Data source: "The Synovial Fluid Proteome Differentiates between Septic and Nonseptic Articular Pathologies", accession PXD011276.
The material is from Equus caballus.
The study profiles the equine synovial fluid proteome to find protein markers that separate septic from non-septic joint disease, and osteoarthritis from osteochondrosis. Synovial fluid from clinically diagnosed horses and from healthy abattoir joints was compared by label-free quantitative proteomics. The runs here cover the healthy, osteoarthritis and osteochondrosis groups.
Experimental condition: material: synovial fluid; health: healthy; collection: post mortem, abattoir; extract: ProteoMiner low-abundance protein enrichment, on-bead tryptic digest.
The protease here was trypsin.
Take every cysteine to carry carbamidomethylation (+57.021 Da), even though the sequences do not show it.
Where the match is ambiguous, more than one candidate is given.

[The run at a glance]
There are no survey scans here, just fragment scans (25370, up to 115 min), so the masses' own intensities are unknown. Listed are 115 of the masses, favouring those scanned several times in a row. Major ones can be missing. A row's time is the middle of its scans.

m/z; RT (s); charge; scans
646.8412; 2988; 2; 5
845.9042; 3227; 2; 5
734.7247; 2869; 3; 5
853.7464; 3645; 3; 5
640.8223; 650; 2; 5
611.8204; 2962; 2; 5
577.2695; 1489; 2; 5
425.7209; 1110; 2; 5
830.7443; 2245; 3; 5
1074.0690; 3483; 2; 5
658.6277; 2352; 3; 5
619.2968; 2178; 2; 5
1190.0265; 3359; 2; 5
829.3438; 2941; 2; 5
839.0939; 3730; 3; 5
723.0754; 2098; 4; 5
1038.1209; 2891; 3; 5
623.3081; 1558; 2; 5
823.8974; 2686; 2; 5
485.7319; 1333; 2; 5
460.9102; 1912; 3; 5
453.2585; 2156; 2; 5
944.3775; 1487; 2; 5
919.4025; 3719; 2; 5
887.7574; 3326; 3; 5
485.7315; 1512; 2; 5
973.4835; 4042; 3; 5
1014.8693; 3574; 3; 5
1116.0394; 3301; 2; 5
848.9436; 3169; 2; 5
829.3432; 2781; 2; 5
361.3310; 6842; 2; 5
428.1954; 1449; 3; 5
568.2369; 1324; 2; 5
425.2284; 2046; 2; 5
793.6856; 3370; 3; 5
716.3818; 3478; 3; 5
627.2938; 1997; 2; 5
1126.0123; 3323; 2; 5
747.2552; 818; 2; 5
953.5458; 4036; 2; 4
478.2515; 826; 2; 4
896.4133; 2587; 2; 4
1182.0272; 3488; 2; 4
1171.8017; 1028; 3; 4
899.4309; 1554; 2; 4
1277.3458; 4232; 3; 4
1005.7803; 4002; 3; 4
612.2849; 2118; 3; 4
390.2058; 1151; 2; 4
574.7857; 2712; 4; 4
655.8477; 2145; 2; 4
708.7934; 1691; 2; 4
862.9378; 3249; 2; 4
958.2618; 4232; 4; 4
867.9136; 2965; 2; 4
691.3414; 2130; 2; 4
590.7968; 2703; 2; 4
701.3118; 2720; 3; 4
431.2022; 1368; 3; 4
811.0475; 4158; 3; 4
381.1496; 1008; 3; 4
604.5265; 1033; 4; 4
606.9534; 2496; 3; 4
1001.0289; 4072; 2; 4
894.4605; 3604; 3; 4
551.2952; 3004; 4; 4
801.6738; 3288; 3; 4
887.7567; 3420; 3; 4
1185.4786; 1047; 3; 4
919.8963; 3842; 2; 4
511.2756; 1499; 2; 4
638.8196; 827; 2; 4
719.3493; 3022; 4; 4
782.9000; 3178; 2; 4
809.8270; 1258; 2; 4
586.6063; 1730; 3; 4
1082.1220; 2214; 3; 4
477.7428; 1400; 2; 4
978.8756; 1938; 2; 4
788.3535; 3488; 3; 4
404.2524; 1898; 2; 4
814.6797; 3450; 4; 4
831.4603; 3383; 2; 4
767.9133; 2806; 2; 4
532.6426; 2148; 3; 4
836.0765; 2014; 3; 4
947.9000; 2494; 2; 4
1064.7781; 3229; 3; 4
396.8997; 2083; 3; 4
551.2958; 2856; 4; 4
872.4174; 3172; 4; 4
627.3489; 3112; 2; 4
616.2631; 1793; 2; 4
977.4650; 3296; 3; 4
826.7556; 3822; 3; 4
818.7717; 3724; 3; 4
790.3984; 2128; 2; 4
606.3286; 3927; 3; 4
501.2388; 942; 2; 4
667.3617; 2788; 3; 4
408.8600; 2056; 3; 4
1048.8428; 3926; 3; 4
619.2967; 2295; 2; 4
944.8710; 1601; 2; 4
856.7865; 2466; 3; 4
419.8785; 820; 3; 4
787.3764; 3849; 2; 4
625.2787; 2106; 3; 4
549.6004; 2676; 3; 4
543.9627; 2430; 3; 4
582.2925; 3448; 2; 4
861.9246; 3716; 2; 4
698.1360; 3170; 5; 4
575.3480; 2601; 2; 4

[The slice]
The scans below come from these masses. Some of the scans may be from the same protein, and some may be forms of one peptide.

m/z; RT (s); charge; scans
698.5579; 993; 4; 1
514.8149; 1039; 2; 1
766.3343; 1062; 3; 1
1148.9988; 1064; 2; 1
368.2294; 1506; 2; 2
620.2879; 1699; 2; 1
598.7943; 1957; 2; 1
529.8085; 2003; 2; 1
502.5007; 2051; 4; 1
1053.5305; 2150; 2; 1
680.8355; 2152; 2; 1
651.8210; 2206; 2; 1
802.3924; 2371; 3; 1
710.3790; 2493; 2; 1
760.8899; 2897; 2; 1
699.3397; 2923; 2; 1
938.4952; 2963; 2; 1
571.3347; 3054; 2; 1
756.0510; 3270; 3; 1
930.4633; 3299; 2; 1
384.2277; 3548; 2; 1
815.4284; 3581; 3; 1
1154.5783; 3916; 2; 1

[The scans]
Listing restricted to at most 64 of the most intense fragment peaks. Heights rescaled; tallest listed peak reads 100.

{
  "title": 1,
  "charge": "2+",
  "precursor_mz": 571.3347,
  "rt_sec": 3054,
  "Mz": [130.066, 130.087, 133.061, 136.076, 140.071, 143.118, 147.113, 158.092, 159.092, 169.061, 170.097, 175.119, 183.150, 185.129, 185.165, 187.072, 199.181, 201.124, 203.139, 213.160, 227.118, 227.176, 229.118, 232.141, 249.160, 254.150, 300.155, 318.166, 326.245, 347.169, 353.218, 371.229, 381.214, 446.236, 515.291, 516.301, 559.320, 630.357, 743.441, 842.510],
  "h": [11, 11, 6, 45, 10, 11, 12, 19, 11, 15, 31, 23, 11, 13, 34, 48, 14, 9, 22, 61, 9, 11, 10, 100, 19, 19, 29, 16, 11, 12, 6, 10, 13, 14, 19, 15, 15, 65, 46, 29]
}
Annotation: 175.119 is y1 +R | 232.141 is y2 +G | 347.169 is y3 +D | 446.236 is y4 +V | 559.320 is y5 +L | 630.357 is y6 +A | 743.441 is y7 +I | 842.510 is y8 +V | 187.072 is b2 +EG | 300.155 is b3 +I | 158.092 is y1-NH3 | 169.061 is b2-H2O | 381.214 is b4-H2O | 185.129 is int. IA | 185.165 is int. IV-CO | 213.160 is int. IV | 326.245 is int. IVI
Leading candidate: EGIVIALVDGR
Reliability: 0.99

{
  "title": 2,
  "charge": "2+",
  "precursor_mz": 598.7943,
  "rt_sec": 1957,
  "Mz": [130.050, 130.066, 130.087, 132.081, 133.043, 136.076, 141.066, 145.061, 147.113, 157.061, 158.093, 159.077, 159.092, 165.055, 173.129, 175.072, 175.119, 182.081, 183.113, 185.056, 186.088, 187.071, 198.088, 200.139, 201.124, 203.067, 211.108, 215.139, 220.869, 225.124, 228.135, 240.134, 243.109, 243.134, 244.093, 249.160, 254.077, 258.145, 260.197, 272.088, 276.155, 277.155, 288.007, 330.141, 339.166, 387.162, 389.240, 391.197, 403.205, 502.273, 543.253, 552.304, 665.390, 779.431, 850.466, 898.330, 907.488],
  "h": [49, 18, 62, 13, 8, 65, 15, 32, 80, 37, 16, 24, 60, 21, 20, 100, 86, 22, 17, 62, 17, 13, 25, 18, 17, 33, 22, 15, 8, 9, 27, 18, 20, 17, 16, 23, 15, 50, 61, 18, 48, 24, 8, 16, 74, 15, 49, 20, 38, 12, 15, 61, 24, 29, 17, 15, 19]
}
Annotation: 147.113 is y1 +K | 276.155 is y2 +E | 389.240 is y3 +L | 552.304 is y4 +Y | 665.390 is y5 +I | 779.431 is y6 +N | 850.466 is y7 +A | 907.488 is y8 +G | 203.067 is b2 +DS | 130.087 is y1-NH3 | 258.145 is y2-H2O | 185.056 is b2-H2O | 272.088 is b3-H2O | 175.072 is a2 | 145.061 is int. SG | 158.093 is int. AN-CO | 186.088 is int. AN | 200.139 is int. NI-CO | 215.139 is int. LE-CO | 225.124 is int. LE-H2O | 228.135 is int. NI | 243.109 is int. GAN | 243.134 is int. LE | 249.160 is int. IY-CO | 277.155 is int. IY | 330.141 is int. SGAN | 391.197 is int. NIY | 136.076 is immonium Y
Leading candidate: DSSGANIYLEK
Reliability: 0.99

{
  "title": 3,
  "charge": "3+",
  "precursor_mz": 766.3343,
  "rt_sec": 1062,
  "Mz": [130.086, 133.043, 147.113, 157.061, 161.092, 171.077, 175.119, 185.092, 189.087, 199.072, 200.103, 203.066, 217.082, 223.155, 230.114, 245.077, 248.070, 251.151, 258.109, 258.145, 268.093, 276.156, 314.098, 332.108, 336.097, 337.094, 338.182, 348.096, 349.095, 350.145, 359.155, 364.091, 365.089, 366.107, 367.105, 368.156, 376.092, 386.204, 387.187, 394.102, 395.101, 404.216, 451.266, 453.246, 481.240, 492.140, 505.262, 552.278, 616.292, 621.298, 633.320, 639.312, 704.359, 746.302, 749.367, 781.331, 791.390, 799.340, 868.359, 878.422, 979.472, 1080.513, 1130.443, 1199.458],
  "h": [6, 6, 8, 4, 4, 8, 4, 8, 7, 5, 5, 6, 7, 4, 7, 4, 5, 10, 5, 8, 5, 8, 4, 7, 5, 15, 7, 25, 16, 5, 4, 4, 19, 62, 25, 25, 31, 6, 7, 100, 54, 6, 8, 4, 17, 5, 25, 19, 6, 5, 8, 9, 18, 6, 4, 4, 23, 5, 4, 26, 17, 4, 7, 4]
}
Annotation: 147.113 is y1 +K | 276.156 is y2 +E | 404.216 is y3 +Q | 505.262 is y4 +T | 633.320 is y5 +Q | 704.359 is y6 +A | 791.390 is y7 +S | 878.422 is y8 +S | 979.472 is y9 +T | 1080.513 is y10 +T | 368.156 is b3 +TEH | 481.240 is b4 +L | 552.278 is b5 +A | 639.312 is b6 +S | 799.340 is b7 +C | 1130.443 is b10 +SED | 130.086 is y1-NH3 | 258.145 is y2-H2O | 386.204 is y3-H2O | 387.187 is y3-NH3 | 616.292 is y5-NH3 | 350.145 is b3-H2O | 621.298 is b6-H2O | 781.331 is b7-H2O | 868.359 is b8-H2O | 1199.458 is b11-H2O | 453.246 is a4 | 314.098 is int. SED-H2O | 332.108 is int. SED | 359.155 is int. TQE | 492.140 is int. CSED | 133.043 is immonium C(cam)
Leading candidate: TEHLASCSEDSTTSSAQTQEK
Reliability: 0.99

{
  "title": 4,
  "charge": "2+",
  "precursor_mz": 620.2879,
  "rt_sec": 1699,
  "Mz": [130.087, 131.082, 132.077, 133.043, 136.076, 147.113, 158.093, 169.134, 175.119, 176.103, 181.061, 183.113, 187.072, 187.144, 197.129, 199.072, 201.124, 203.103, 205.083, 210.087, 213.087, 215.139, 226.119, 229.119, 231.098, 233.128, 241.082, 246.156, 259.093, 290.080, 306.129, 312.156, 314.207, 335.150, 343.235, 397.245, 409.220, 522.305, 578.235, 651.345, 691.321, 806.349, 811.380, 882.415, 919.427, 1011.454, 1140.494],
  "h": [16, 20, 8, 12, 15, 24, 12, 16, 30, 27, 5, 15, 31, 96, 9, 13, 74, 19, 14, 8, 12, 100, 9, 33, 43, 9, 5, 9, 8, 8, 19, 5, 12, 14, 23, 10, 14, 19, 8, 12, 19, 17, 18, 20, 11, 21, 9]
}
Annotation: 175.119 is y1 +R | 246.156 is y2 +A | 409.220 is y3 +Y | 522.305 is y4 +I | 651.345 is y5 +E | 811.380 is y6 +C | 882.415 is y7 +A | 1011.454 is y8 +E | 1140.494 is y9 +E | 229.119 is b2 +VE | 158.093 is y1-NH3 | 201.124 is a2 | 133.043 is immonium C(cam) | 136.076 is immonium Y
Leading candidate: VEEACEIYAR
Reliability: 0.99

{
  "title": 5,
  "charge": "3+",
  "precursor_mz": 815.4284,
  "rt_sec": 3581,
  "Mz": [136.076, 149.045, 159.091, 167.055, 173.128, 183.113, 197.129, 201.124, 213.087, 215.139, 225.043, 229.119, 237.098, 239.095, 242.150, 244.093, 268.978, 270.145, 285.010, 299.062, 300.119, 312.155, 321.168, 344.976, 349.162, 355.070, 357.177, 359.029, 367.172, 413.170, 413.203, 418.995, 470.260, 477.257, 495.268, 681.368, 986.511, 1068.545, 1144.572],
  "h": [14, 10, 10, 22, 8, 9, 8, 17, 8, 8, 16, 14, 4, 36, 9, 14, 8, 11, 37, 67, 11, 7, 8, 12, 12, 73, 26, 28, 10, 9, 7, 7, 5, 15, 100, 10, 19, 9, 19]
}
Annotation: 495.268 is y5 | 681.368 is y7 +SV | 986.511 is y10 +GTF | 1144.572 is y12 +SA | 229.119 is b2 +LD | 357.177 is b3 +Q | 470.260 is b4 +L | 201.124 is a2 | 349.162 is int. PGGH
Leading candidate: LDQLSTVLTESISAGTFSVPGGHK
Reliability: 0.90

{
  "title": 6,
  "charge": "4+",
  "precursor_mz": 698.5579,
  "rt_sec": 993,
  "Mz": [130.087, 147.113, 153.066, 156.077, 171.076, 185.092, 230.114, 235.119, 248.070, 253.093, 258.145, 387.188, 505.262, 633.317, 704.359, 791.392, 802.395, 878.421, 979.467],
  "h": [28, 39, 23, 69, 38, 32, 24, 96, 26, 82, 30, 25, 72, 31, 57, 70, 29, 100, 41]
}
Compared with scan 3, this peptide measures about 494.22 Da heavier. The peaks in common include scan 3's y1, y4, y5, y6, y7, y8 and y9.
Annotation: 147.113 is y1 +K | 505.262 is y4 +TQE | 633.317 is y5 +Q | 704.359 is y6 +A | 791.392 is y7 +S | 878.421 is y8 +S | 979.467 is y9 +T | 253.093 is b2 +HN[Deamidated] | 130.087 is y1-NH3 | 258.145 is y2-H2O | 387.188 is y3-NH3 | 230.114 is int. QT | 248.070 is int. SC
Leading candidate: HN[Deamidated]GGKTEHLASCSEDSTTSSAQTQEK
Reliability: 0.90

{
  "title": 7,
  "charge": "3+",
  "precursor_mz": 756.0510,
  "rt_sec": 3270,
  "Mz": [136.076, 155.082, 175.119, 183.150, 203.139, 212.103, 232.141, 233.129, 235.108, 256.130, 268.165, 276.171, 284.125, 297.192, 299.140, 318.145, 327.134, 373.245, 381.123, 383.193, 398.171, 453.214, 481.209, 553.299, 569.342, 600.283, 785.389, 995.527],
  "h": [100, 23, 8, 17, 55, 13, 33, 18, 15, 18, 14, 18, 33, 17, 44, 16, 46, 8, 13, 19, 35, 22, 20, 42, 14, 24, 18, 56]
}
Annotation: 175.119 is y1 +R | 232.141 is y2 +G | 785.389 is y7 | 995.527 is y9 +PI | 327.134 is b2 +YY | 398.171 is b3 +A | 299.140 is a2 | 155.082 is int. GP | 212.103 is int. GPG | 235.108 is int. YA | 268.165 is int. PGL | 318.145 is int. YGP | 381.123 is int. CYG | 136.076 is immonium Y
Leading candidate: YYALICYGPGLPISTLHDGR
Reliability: 0.90

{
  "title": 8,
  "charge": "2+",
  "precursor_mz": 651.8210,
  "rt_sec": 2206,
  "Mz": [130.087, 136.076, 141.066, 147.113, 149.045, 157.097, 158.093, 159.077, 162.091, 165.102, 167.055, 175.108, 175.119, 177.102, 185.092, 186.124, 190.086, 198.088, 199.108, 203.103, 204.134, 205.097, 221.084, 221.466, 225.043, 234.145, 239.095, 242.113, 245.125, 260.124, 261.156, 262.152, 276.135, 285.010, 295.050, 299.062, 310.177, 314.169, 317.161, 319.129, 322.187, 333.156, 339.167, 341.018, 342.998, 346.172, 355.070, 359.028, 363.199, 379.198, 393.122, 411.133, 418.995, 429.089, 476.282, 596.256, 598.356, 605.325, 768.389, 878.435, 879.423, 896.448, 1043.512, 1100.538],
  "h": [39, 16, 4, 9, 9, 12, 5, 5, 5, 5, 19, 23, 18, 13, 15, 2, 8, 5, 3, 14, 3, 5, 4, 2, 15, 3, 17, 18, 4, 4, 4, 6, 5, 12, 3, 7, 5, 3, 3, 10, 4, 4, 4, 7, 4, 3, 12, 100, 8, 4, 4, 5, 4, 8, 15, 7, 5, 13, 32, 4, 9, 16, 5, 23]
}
Annotation: 175.119 is y1 +R | 262.152 is y2 +S | 363.199 is y3 +T | 476.282 is y4 +L | 605.325 is y5 +E | 768.389 is y6 +Y | 896.448 is y7 +Q | 1043.512 is y8 +F | 1100.538 is y9 +G | 203.103 is b2 +TT | 260.124 is b3 +G | 158.093 is y1-NH3 | 245.125 is y2-NH3 | 346.172 is y3-NH3 | 878.435 is y7-H2O | 879.423 is y7-NH3 | 185.092 is b2-H2O | 242.113 is b3-H2O | 175.108 is a2 | 333.156 is int. GFQ | 136.076 is immonium Y
Leading candidate: TTGFQYELTSR
Reliability: 0.99

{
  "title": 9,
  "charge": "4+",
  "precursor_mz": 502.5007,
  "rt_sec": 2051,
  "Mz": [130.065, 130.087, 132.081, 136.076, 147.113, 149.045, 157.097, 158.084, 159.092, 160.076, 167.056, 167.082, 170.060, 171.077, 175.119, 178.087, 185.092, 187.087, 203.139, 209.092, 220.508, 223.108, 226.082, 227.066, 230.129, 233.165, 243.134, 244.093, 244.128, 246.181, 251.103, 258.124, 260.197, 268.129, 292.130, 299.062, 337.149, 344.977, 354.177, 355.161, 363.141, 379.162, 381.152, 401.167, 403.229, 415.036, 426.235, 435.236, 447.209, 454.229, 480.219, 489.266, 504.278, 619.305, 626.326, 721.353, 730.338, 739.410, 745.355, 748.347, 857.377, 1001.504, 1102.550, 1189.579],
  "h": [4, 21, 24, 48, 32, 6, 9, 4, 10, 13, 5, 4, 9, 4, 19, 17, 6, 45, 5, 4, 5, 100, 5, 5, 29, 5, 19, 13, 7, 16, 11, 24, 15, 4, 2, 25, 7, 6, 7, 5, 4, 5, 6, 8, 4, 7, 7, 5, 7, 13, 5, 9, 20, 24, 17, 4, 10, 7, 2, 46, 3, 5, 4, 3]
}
Annotation: 147.113 is y1 +K | 246.181 is y2 +V | 489.266 is y4 +NE | 626.326 is y5 +H | 739.410 is y6 +L | 1001.504 is y8 +DF | 1102.550 is y9 +T | 1189.579 is y10 +S | 251.103 is b2 +SY | 379.162 is b3 +Q | 721.353 is b6 +DKV | 130.087 is y1-NH3 | 223.108 is a2 | 363.141 is int. HNE-H2O | 381.152 is int. HNE | 401.167 is int. PSTD | 480.219 is int. HNEV | 136.076 is immonium Y
Leading candidate: SYQDKVPSTDFLHNEVK
Reliability: 0.99

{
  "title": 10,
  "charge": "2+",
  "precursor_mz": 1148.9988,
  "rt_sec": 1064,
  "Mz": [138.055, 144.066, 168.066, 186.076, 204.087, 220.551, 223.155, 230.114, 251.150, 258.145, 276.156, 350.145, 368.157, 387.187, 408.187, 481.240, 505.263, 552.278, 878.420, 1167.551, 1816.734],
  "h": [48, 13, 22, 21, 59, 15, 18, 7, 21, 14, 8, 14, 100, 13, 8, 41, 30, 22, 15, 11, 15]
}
The same neutral mass as scan 3, at another charge and at about the same time. Shared peaks include that scan's b3, b4, b5, y2, y4 and y8.
Annotation: 276.156 is y2 +EK | 505.263 is y4 +TQ | 878.420 is y8 | 1167.551 is y11 +STT | 368.157 is b3 +TEH | 481.240 is b4 +L | 552.278 is b5 +A | 258.145 is y2-H2O | 387.187 is y3-NH3 | 350.145 is b3-H2O | 223.155 is int. HL-CO | 230.114 is int. QT | 251.150 is int. HL
Leading candidate: TEHLASCSEDSTTSSAQTQEK
Reliability: 0.90

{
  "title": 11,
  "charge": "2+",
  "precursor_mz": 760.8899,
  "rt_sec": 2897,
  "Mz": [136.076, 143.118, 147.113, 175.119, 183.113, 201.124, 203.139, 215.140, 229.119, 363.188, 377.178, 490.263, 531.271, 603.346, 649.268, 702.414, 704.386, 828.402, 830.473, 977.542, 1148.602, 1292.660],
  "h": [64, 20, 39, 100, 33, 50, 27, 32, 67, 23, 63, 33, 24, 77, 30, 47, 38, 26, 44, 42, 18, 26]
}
Annotation: 175.119 is y1 +R | 377.178 is y3 +SD | 490.263 is y4 +L | 603.346 is y5 +L | 702.414 is y6 +V | 830.473 is y7 +Q | 977.542 is y8 +F | 1148.602 is y10 +GN | 1292.660 is y12 +SG | 229.119 is b2 +ID | 201.124 is a2
Leading candidate: IDSGGNFQVLLSDR
Reliability: 0.99

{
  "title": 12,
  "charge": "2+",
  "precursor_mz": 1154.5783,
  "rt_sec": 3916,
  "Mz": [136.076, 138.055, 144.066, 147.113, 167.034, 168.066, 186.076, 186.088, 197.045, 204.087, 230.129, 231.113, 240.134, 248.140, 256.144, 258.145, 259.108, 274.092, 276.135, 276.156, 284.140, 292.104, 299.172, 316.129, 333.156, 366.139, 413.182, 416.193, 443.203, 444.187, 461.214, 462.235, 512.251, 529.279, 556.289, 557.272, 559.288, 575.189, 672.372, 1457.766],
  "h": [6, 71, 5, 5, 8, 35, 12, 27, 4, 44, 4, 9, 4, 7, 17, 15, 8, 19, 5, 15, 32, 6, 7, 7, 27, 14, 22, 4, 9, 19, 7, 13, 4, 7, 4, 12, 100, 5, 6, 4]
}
Annotation: 147.113 is y1 +K | 276.156 is y2 +E | 462.235 is y3 +W | 559.288 is y4 +P | 672.372 is y5 +I | 276.135 is b2 +QF | 333.156 is b3 +G | 461.214 is b4 +Q | 258.145 is y2-H2O | 259.108 is b2-NH3 | 316.129 is b3-NH3 | 443.203 is b4-H2O | 444.187 is b4-NH3 | 556.289 is b5-H2O | 557.272 is b5-NH3 | 248.140 is a2 | 186.088 is int. GQ | 256.144 is int. PW-CO | 284.140 is int. PW | 299.172 is int. GQI | 413.182 is int. PWE | 136.076 is immonium Y
Leading candidate: QFGQILNCNADVYLIPWEK
Reliability: 0.90

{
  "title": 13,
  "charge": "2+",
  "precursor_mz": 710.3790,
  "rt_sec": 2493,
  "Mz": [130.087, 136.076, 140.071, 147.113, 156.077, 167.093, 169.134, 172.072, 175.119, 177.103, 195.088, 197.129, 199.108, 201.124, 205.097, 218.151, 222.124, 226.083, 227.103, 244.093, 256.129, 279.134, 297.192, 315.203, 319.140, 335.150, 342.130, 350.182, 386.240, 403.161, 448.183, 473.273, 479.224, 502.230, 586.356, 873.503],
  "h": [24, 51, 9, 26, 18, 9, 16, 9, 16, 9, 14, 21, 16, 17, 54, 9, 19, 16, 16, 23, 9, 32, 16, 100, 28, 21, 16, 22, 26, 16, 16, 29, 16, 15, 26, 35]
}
Annotation: 147.113 is y1 +K | 218.151 is y2 +A | 315.203 is y3 +P | 386.240 is y4 +A | 473.273 is y5 +S | 586.356 is y6 +L | 873.503 is y9 +TSV | 205.097 is b2 +FG | 319.140 is b3 +N | 448.183 is b4 +E | 130.087 is y1-NH3 | 201.124 is y2-NH3 | 297.192 is y3-H2O | 177.103 is a2 | 172.072 is int. GN | 226.083 is int. NE-H2O | 244.093 is int. NE | 256.129 is int. SAP
Leading candidate: FGNEVTSVLSAPAK
Reliability: 0.99

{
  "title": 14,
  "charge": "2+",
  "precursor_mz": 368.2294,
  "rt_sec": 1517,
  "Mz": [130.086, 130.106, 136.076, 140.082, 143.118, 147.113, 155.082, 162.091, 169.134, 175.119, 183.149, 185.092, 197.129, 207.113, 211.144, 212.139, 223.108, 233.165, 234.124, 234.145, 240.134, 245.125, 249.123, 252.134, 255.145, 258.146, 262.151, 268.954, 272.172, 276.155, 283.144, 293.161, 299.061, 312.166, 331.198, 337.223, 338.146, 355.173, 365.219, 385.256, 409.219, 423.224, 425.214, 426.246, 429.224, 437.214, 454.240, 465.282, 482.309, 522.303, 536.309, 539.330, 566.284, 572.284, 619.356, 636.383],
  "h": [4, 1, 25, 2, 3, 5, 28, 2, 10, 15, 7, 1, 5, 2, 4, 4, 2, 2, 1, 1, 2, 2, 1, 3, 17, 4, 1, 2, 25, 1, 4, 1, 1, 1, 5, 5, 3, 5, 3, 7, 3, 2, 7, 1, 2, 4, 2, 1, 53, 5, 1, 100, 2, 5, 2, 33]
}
Annotation: 175.119 is y1 +R | 272.172 is y2 +P | 385.256 is y3 +L | 482.309 is y4 +P | 539.330 is y5 +G | 636.383 is y6 +P | 197.129 is b2 +VP | 255.145 is y2-NH3 | 465.282 is y4-NH3 | 522.303 is y5-NH3 | 619.356 is y6-NH3 | 169.134 is a2 | 155.082 is int. PG | 183.149 is int. PL-CO | 211.144 is int. PL | 252.134 is int. PGP | 365.219 is int. PGPL
Leading candidate: VPGPLPR
Reliability: 0.99

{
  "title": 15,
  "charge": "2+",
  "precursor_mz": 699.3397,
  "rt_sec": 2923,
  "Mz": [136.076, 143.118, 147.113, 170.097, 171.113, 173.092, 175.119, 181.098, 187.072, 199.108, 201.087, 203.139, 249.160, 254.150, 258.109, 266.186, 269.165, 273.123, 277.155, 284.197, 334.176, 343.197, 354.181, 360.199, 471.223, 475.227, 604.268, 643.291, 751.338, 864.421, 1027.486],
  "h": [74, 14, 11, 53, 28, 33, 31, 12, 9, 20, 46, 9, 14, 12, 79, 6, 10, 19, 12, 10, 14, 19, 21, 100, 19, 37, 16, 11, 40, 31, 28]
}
Annotation: 175.119 is y1 +R | 360.199 is y3 +GQ | 475.227 is y4 +N[Deamidated] | 604.268 is y5 +E | 751.338 is y6 +F | 864.421 is y7 +L | 1027.486 is y8 +Y | 201.087 is b2 +AE | 258.109 is b3 +G | 173.092 is a2 | 143.118 is int. GL-CO | 171.113 is int. GL | 187.072 is int. EG | 249.160 is int. LY-CO | 277.155 is int. LY | 334.176 is int. GLY | 136.076 is immonium Y
Leading candidate: AEGLYLFEN[Deamidated]GQR
Reliability: 0.98

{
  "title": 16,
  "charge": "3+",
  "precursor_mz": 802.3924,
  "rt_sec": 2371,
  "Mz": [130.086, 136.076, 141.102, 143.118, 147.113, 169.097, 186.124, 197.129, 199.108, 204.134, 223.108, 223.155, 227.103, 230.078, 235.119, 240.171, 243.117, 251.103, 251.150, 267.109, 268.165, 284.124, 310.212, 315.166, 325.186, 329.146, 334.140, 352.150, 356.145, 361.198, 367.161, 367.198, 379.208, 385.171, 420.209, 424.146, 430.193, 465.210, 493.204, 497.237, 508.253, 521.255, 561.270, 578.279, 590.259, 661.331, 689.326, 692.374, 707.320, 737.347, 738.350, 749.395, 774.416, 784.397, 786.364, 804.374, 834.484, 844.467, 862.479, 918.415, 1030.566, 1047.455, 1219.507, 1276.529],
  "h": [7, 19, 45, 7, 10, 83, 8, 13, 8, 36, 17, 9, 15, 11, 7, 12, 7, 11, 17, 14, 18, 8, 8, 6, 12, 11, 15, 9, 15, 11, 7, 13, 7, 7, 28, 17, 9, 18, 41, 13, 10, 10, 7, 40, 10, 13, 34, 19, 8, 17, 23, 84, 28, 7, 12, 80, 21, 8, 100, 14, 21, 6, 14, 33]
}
Annotation: 147.113 is y1 +K | 204.134 is y2 +G | 420.209 is y4 +SE | 521.255 is y5 +T | 578.279 is y6 +G | 707.320 is y7 +E | 804.374 is y8 +P | 918.415 is y9 +N | 1047.455 is y10 +E | 1219.507 is y12 +GD | 1276.529 is y13 +G | 251.150 is b2 +HL | 379.208 is b3 +Q | 508.253 is b4 +E | 692.374 is b6 +AL | 749.395 is b7 +G | 862.479 is b8 +L | 1030.566 is b10 +PA | 130.086 is y1-NH3 | 186.124 is y2-H2O | 315.166 is y3-H2O | 786.364 is y8-H2O | 361.198 is b3-H2O | 844.467 is b8-H2O | 223.155 is a2 | 834.484 is a8 | 141.102 is int. PA-CO | 169.097 is int. PA | 199.108 is int. PE-CO | 227.103 is int. PE | 230.078 is int. GGD | 268.165 is int. GLP | 284.124 is int. PEG | 325.186 is int. PAVG | 329.146 is int. QEA | 385.171 is int. PEGT | 497.237 is int. PAVGGD
Leading candidate: HLQEALGLPAVGGDENPEGTSEGK
Reliability: 0.99

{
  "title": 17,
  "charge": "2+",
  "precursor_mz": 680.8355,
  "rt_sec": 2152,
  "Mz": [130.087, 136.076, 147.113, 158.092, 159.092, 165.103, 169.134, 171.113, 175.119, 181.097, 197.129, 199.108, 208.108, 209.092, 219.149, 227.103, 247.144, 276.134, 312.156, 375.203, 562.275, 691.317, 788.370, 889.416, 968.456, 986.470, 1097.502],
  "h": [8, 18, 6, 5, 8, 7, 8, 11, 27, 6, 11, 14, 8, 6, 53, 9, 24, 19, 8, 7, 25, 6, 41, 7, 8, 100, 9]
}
Annotation: 175.119 is y1 +R | 562.275 is y5 | 691.317 is y6 +E | 788.370 is y7 +P | 889.416 is y8 +T | 986.470 is y9 +P | 247.144 is b2 +VF | 375.203 is b3 +Q | 158.092 is y1-NH3 | 968.456 is y9-H2O | 1097.502 is y10-NH3 | 219.149 is a2 | 171.113 is int. PT-CO | 181.097 is int. PT-H2O | 199.108 is int. PT | 209.092 is int. PE-H2O | 227.103 is int. PE | 276.134 is int. FQ | 159.092 is immonium W
Leading candidate: VFQPTPEGSGWR
Reliability: 0.99

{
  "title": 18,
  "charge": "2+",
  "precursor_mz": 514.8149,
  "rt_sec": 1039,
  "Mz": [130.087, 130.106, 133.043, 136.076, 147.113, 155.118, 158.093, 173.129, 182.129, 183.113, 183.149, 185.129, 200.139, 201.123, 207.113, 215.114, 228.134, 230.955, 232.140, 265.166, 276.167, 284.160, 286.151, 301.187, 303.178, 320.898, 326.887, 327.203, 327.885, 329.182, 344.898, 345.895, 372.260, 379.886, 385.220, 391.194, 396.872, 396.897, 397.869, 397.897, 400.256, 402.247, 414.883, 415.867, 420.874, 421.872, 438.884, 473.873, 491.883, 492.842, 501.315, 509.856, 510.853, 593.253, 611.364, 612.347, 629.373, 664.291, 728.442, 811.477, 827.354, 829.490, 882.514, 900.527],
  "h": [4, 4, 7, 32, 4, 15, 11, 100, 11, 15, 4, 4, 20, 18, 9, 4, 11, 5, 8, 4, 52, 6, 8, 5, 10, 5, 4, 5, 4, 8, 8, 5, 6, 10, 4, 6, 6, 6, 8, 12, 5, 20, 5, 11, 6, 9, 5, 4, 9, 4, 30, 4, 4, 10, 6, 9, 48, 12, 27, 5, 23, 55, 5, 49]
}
Annotation: 232.140 is y2 +GR | 303.178 is y3 +A | 402.247 is y4 +V | 501.315 is y5 +V | 629.373 is y6 +Q | 728.442 is y7 +V | 829.490 is y8 +T | 900.527 is y9 +A | 200.139 is b2 +KA | 301.187 is b3 +T | 400.256 is b4 +V | 158.093 is y1-NH3 | 215.114 is y2-NH3 | 286.151 is y3-NH3 | 385.220 is y4-NH3 | 612.347 is y6-NH3 | 811.477 is y8-H2O | 882.514 is y9-H2O | 182.129 is b2-H2O | 183.113 is b2-NH3 | 284.160 is b3-NH3 | 372.260 is a4 | 173.129 is int. TV-CO | 201.123 is int. TV | 228.134 is int. VQ | 327.203 is int. VQV | 329.182 is int. TVQ
Leading candidate: KATVQVVAGR
Reliability: 0.99

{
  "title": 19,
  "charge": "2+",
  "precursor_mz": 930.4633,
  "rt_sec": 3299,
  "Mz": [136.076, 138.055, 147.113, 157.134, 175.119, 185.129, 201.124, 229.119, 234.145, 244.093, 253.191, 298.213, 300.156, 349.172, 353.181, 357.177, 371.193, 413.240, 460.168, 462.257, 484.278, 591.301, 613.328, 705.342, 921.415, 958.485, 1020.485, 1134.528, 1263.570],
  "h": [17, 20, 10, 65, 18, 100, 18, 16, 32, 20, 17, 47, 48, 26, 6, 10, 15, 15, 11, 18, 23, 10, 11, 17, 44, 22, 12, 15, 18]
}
Annotation: 147.113 is y1 +K | 234.145 is y2 +S | 349.172 is y3 +D | 462.257 is y4 +L | 591.301 is y5 +E | 705.342 is y6 +N | 921.415 is y8 +SE | 1020.485 is y9 +V | 1134.528 is y10 +N | 1263.570 is y11 +E | 185.129 is b2 +AL | 298.213 is b3 +L | 484.278 is b5 +AD | 157.134 is a2 | 201.124 is int. DI-CO | 229.119 is int. DI | 244.093 is int. EN | 300.156 is int. LAD | 357.177 is int. IEN | 413.240 is int. LLAD | 460.168 is int. SENE
Leading candidate: ALLADIENVSENELDSK
Reliability: 0.99

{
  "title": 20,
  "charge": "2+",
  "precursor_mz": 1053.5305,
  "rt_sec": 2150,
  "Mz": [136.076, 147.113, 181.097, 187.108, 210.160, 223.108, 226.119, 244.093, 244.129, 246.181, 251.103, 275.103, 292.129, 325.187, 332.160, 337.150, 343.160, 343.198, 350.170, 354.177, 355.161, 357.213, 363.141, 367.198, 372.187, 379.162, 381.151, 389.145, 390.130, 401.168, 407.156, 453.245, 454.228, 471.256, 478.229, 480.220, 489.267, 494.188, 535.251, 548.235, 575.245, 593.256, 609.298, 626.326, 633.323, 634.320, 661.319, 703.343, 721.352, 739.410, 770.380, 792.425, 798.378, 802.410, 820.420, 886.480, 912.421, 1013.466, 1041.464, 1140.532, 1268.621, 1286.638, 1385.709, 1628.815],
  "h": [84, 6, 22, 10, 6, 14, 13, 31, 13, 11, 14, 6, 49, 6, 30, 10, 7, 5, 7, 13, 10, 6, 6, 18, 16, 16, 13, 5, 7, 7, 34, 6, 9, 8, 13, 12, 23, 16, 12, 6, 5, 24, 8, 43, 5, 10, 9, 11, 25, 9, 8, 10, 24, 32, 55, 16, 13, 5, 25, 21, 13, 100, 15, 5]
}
Relative to scan 9, the neutral mass is about 99.07 Da heavier. Shared peaks include that scan's y1, y2, y4, y5 and y6. Shifted by that mass: scan 9's b2 to 350.170 (b3 here), b3 to 478.229 (b4 here), b6 to 820.420 (b7 here).
Annotation: 147.113 is y1 +K | 246.181 is y2 +V | 489.267 is y4 +NE | 626.326 is y5 +H | 739.410 is y6 +L | 886.480 is y7 +F | 1286.638 is y11 | 1385.709 is y12 +V | 1628.815 is y14 +DK | 187.108 is b2 +VS | 350.170 is b3 +Y | 478.229 is b4 +Q | 593.256 is b5 +D | 721.352 is b6 +K | 820.420 is b7 +V | 357.213 is y3-H2O | 471.256 is y4-H2O | 609.298 is y5-NH3 | 1268.621 is y11-H2O | 332.160 is b3-H2O | 575.245 is b5-H2O | 703.343 is b6-H2O | 802.410 is b7-H2O | 792.425 is a7 | 223.108 is int. SY-CO | 244.093 is int. QD | 244.129 is int. DK | 251.103 is int. SY | 292.129 is int. YQ | 343.160 is int. NEV | 343.198 is int. DKV | 363.141 is int. HNE-H2O | 372.187 is int. QDK | 379.162 is int. SYQ | 381.151 is int. HNE | 401.168 is int. PSTD | 407.156 is int. YQD | 480.220 is int. HNEV | 494.188 is int. SYQD | 535.251 is int. YQDK | 548.235 is int. PSTDF | 661.319 is int. PSTDFL | 136.076 is immonium Y
Leading candidate: VSYQDKVPSTDFLHNEVK
Reliability: 0.99

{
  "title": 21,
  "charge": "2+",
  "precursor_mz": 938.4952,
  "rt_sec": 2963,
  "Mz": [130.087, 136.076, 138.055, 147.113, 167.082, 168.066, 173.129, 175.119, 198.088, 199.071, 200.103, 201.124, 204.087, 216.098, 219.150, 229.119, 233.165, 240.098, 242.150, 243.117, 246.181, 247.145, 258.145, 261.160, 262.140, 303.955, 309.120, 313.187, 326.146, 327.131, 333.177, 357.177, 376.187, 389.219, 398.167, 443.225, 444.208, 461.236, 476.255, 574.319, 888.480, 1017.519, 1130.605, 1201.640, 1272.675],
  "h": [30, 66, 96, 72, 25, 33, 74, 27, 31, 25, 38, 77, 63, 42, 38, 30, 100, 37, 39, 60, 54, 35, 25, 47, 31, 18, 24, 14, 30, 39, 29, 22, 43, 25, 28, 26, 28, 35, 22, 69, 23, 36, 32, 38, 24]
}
Annotation: 147.113 is y1 +K | 262.140 is y2 +D | 333.177 is y3 +A | 461.236 is y4 +Q | 574.319 is y5 +L | 888.480 is y8 +NSI | 1017.519 is y9 +E | 1130.605 is y10 +I | 1201.640 is y11 +A | 1272.675 is y12 +A | 261.160 is b2 +FL | 389.219 is b3 +Q | 476.255 is b4 +S | 130.087 is y1-NH3 | 443.225 is y4-H2O | 444.208 is y4-NH3 | 233.165 is a2 | 313.187 is int. LQA | 357.177 is int. IEN
Leading candidate: FLQSQAAIENSILQADK
Reliability: 0.99

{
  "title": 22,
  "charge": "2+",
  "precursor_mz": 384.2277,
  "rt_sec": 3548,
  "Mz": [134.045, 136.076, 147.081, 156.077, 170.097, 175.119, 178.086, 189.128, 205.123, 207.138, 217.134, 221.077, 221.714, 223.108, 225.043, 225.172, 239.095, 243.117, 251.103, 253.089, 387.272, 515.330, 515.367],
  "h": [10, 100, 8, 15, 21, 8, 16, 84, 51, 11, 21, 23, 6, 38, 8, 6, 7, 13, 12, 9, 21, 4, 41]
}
Annotation: none
Leading candidate: unknown

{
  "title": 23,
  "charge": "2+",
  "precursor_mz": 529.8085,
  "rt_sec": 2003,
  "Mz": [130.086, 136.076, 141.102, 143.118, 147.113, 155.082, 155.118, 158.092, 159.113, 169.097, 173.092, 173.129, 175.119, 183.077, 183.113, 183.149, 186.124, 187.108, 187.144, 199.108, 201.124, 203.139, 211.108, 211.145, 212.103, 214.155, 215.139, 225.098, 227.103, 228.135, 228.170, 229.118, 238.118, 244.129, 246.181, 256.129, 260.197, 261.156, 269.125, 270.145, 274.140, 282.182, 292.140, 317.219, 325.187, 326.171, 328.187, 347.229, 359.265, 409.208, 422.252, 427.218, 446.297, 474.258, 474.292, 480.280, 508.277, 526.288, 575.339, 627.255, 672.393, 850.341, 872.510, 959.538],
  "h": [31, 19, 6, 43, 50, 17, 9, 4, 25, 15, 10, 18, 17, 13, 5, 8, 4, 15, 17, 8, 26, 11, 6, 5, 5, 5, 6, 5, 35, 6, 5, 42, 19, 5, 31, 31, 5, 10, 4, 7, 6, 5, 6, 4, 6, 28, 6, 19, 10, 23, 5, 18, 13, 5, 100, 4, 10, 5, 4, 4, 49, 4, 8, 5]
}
Annotation: 147.113 is y1 +K | 246.181 is y2 +V | 347.229 is y3 +T | 446.297 is y4 +V | 575.339 is y5 +E | 672.393 is y6 +P | 872.510 is y8 +SL | 959.538 is y9 +S | 187.108 is b2 +VS | 274.140 is b3 +S | 130.086 is y1-NH3 | 228.170 is y2-H2O | 328.187 is y6-NH3^2 | 169.097 is b2-H2O | 256.129 is b3-H2O | 159.113 is a2 | 326.171 is int. PEV | 427.218 is int. SLPE | 526.288 is int. PEVTV
Leading candidate: VSSLPEVTVK
Reliability: 0.99

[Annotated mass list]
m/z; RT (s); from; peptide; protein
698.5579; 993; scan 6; HN[Deamidated]GGKTEHLASCSEDSTTSSAQTQEK; KNG1
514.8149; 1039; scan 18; KATVQVVAGR; KNG1
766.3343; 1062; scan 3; TEHLASCSEDSTTSSAQTQEK; KNG1
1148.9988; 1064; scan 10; TEHLASCSEDSTTSSAQTQEK; KNG1
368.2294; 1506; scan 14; VPGPLPR; FMOD
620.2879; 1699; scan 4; VEEACEIYAR; NAPA
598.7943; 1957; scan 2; DSSGANIYLEK; METRNL
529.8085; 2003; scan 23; VSSLPEVTVK; CTSD
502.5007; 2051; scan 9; SYQDKVPSTDFLHNEVK; SMB domain-containing protein (F6VTD3)
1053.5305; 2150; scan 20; VSYQDKVPSTDFLHNEVK; SMB domain-containing protein (F6VTD3)
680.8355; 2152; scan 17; VFQPTPEGSGWR; METRNL
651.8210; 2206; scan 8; TTGFQYELTSR; METRNL
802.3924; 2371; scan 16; HLQEALGLPAVGGDENPEGTSEGK; CLEC11A
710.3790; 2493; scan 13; FGNEVTSVLSAPAK; GBP6
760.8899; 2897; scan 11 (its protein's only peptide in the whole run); IDSGGNFQVLLSDR; VWF (rests on one peptide)
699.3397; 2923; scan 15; AEGLYLFEN[Deamidated]GQR; CLEC11A
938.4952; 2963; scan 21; FLQSQAAIENSILQADK; GBP6
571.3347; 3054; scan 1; EGIVIALVDGR; FAP
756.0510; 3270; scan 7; YYALICYGPGLPISTLHDGR; FAP
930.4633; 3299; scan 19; ALLADIENVSENELDSK; GBP6
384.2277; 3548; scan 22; unknown; -
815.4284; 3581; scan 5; LDQLSTVLTESISAGTFSVPGGHK; GBP6
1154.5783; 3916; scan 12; QFGQILNCNADVYLIPWEK; KNG1

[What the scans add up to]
- Scans 1 and 7: 2 peptides of Fibroblast activation protein alpha (FAP, A0A3Q2HB68). These scans cover residues 489-508 and 593-603 of its 788 residues.
- Scans 2, 8 and 17: 3 peptides of Meteorin-like protein (METRNL, A0A3Q2HN85). These scans cover residues 110-120, 162-172 and 253-264 of its 324 residues.
- Scans 3, 6, 10, 12 and 18: 4 peptides of Thiol proteinase inhibitor (KNG1, A0A5F5PUE2). These scans cover residues 308-317, 346-364 and 528-553 of its 653 residues.
- Scans 5, 13, 19 and 21: 4 peptides of Guanylate binding protein family member 6 (GBP6, A0A3Q2LTG3). These scans cover residues 244-260, 410-433, 463-479 and 600-613 of its 629 residues.
- Scans 9 and 20: 2 peptides of SMB domain-containing protein (F6VTD3). These scans cover residues 291-308 of its 374 residues.
- Scans 15 and 16: 2 peptides of C-type lectin domain family 11 member A (CLEC11A, A0A9L0TE40). These scans cover residues 81-104 and 279-290 of its 355 residues.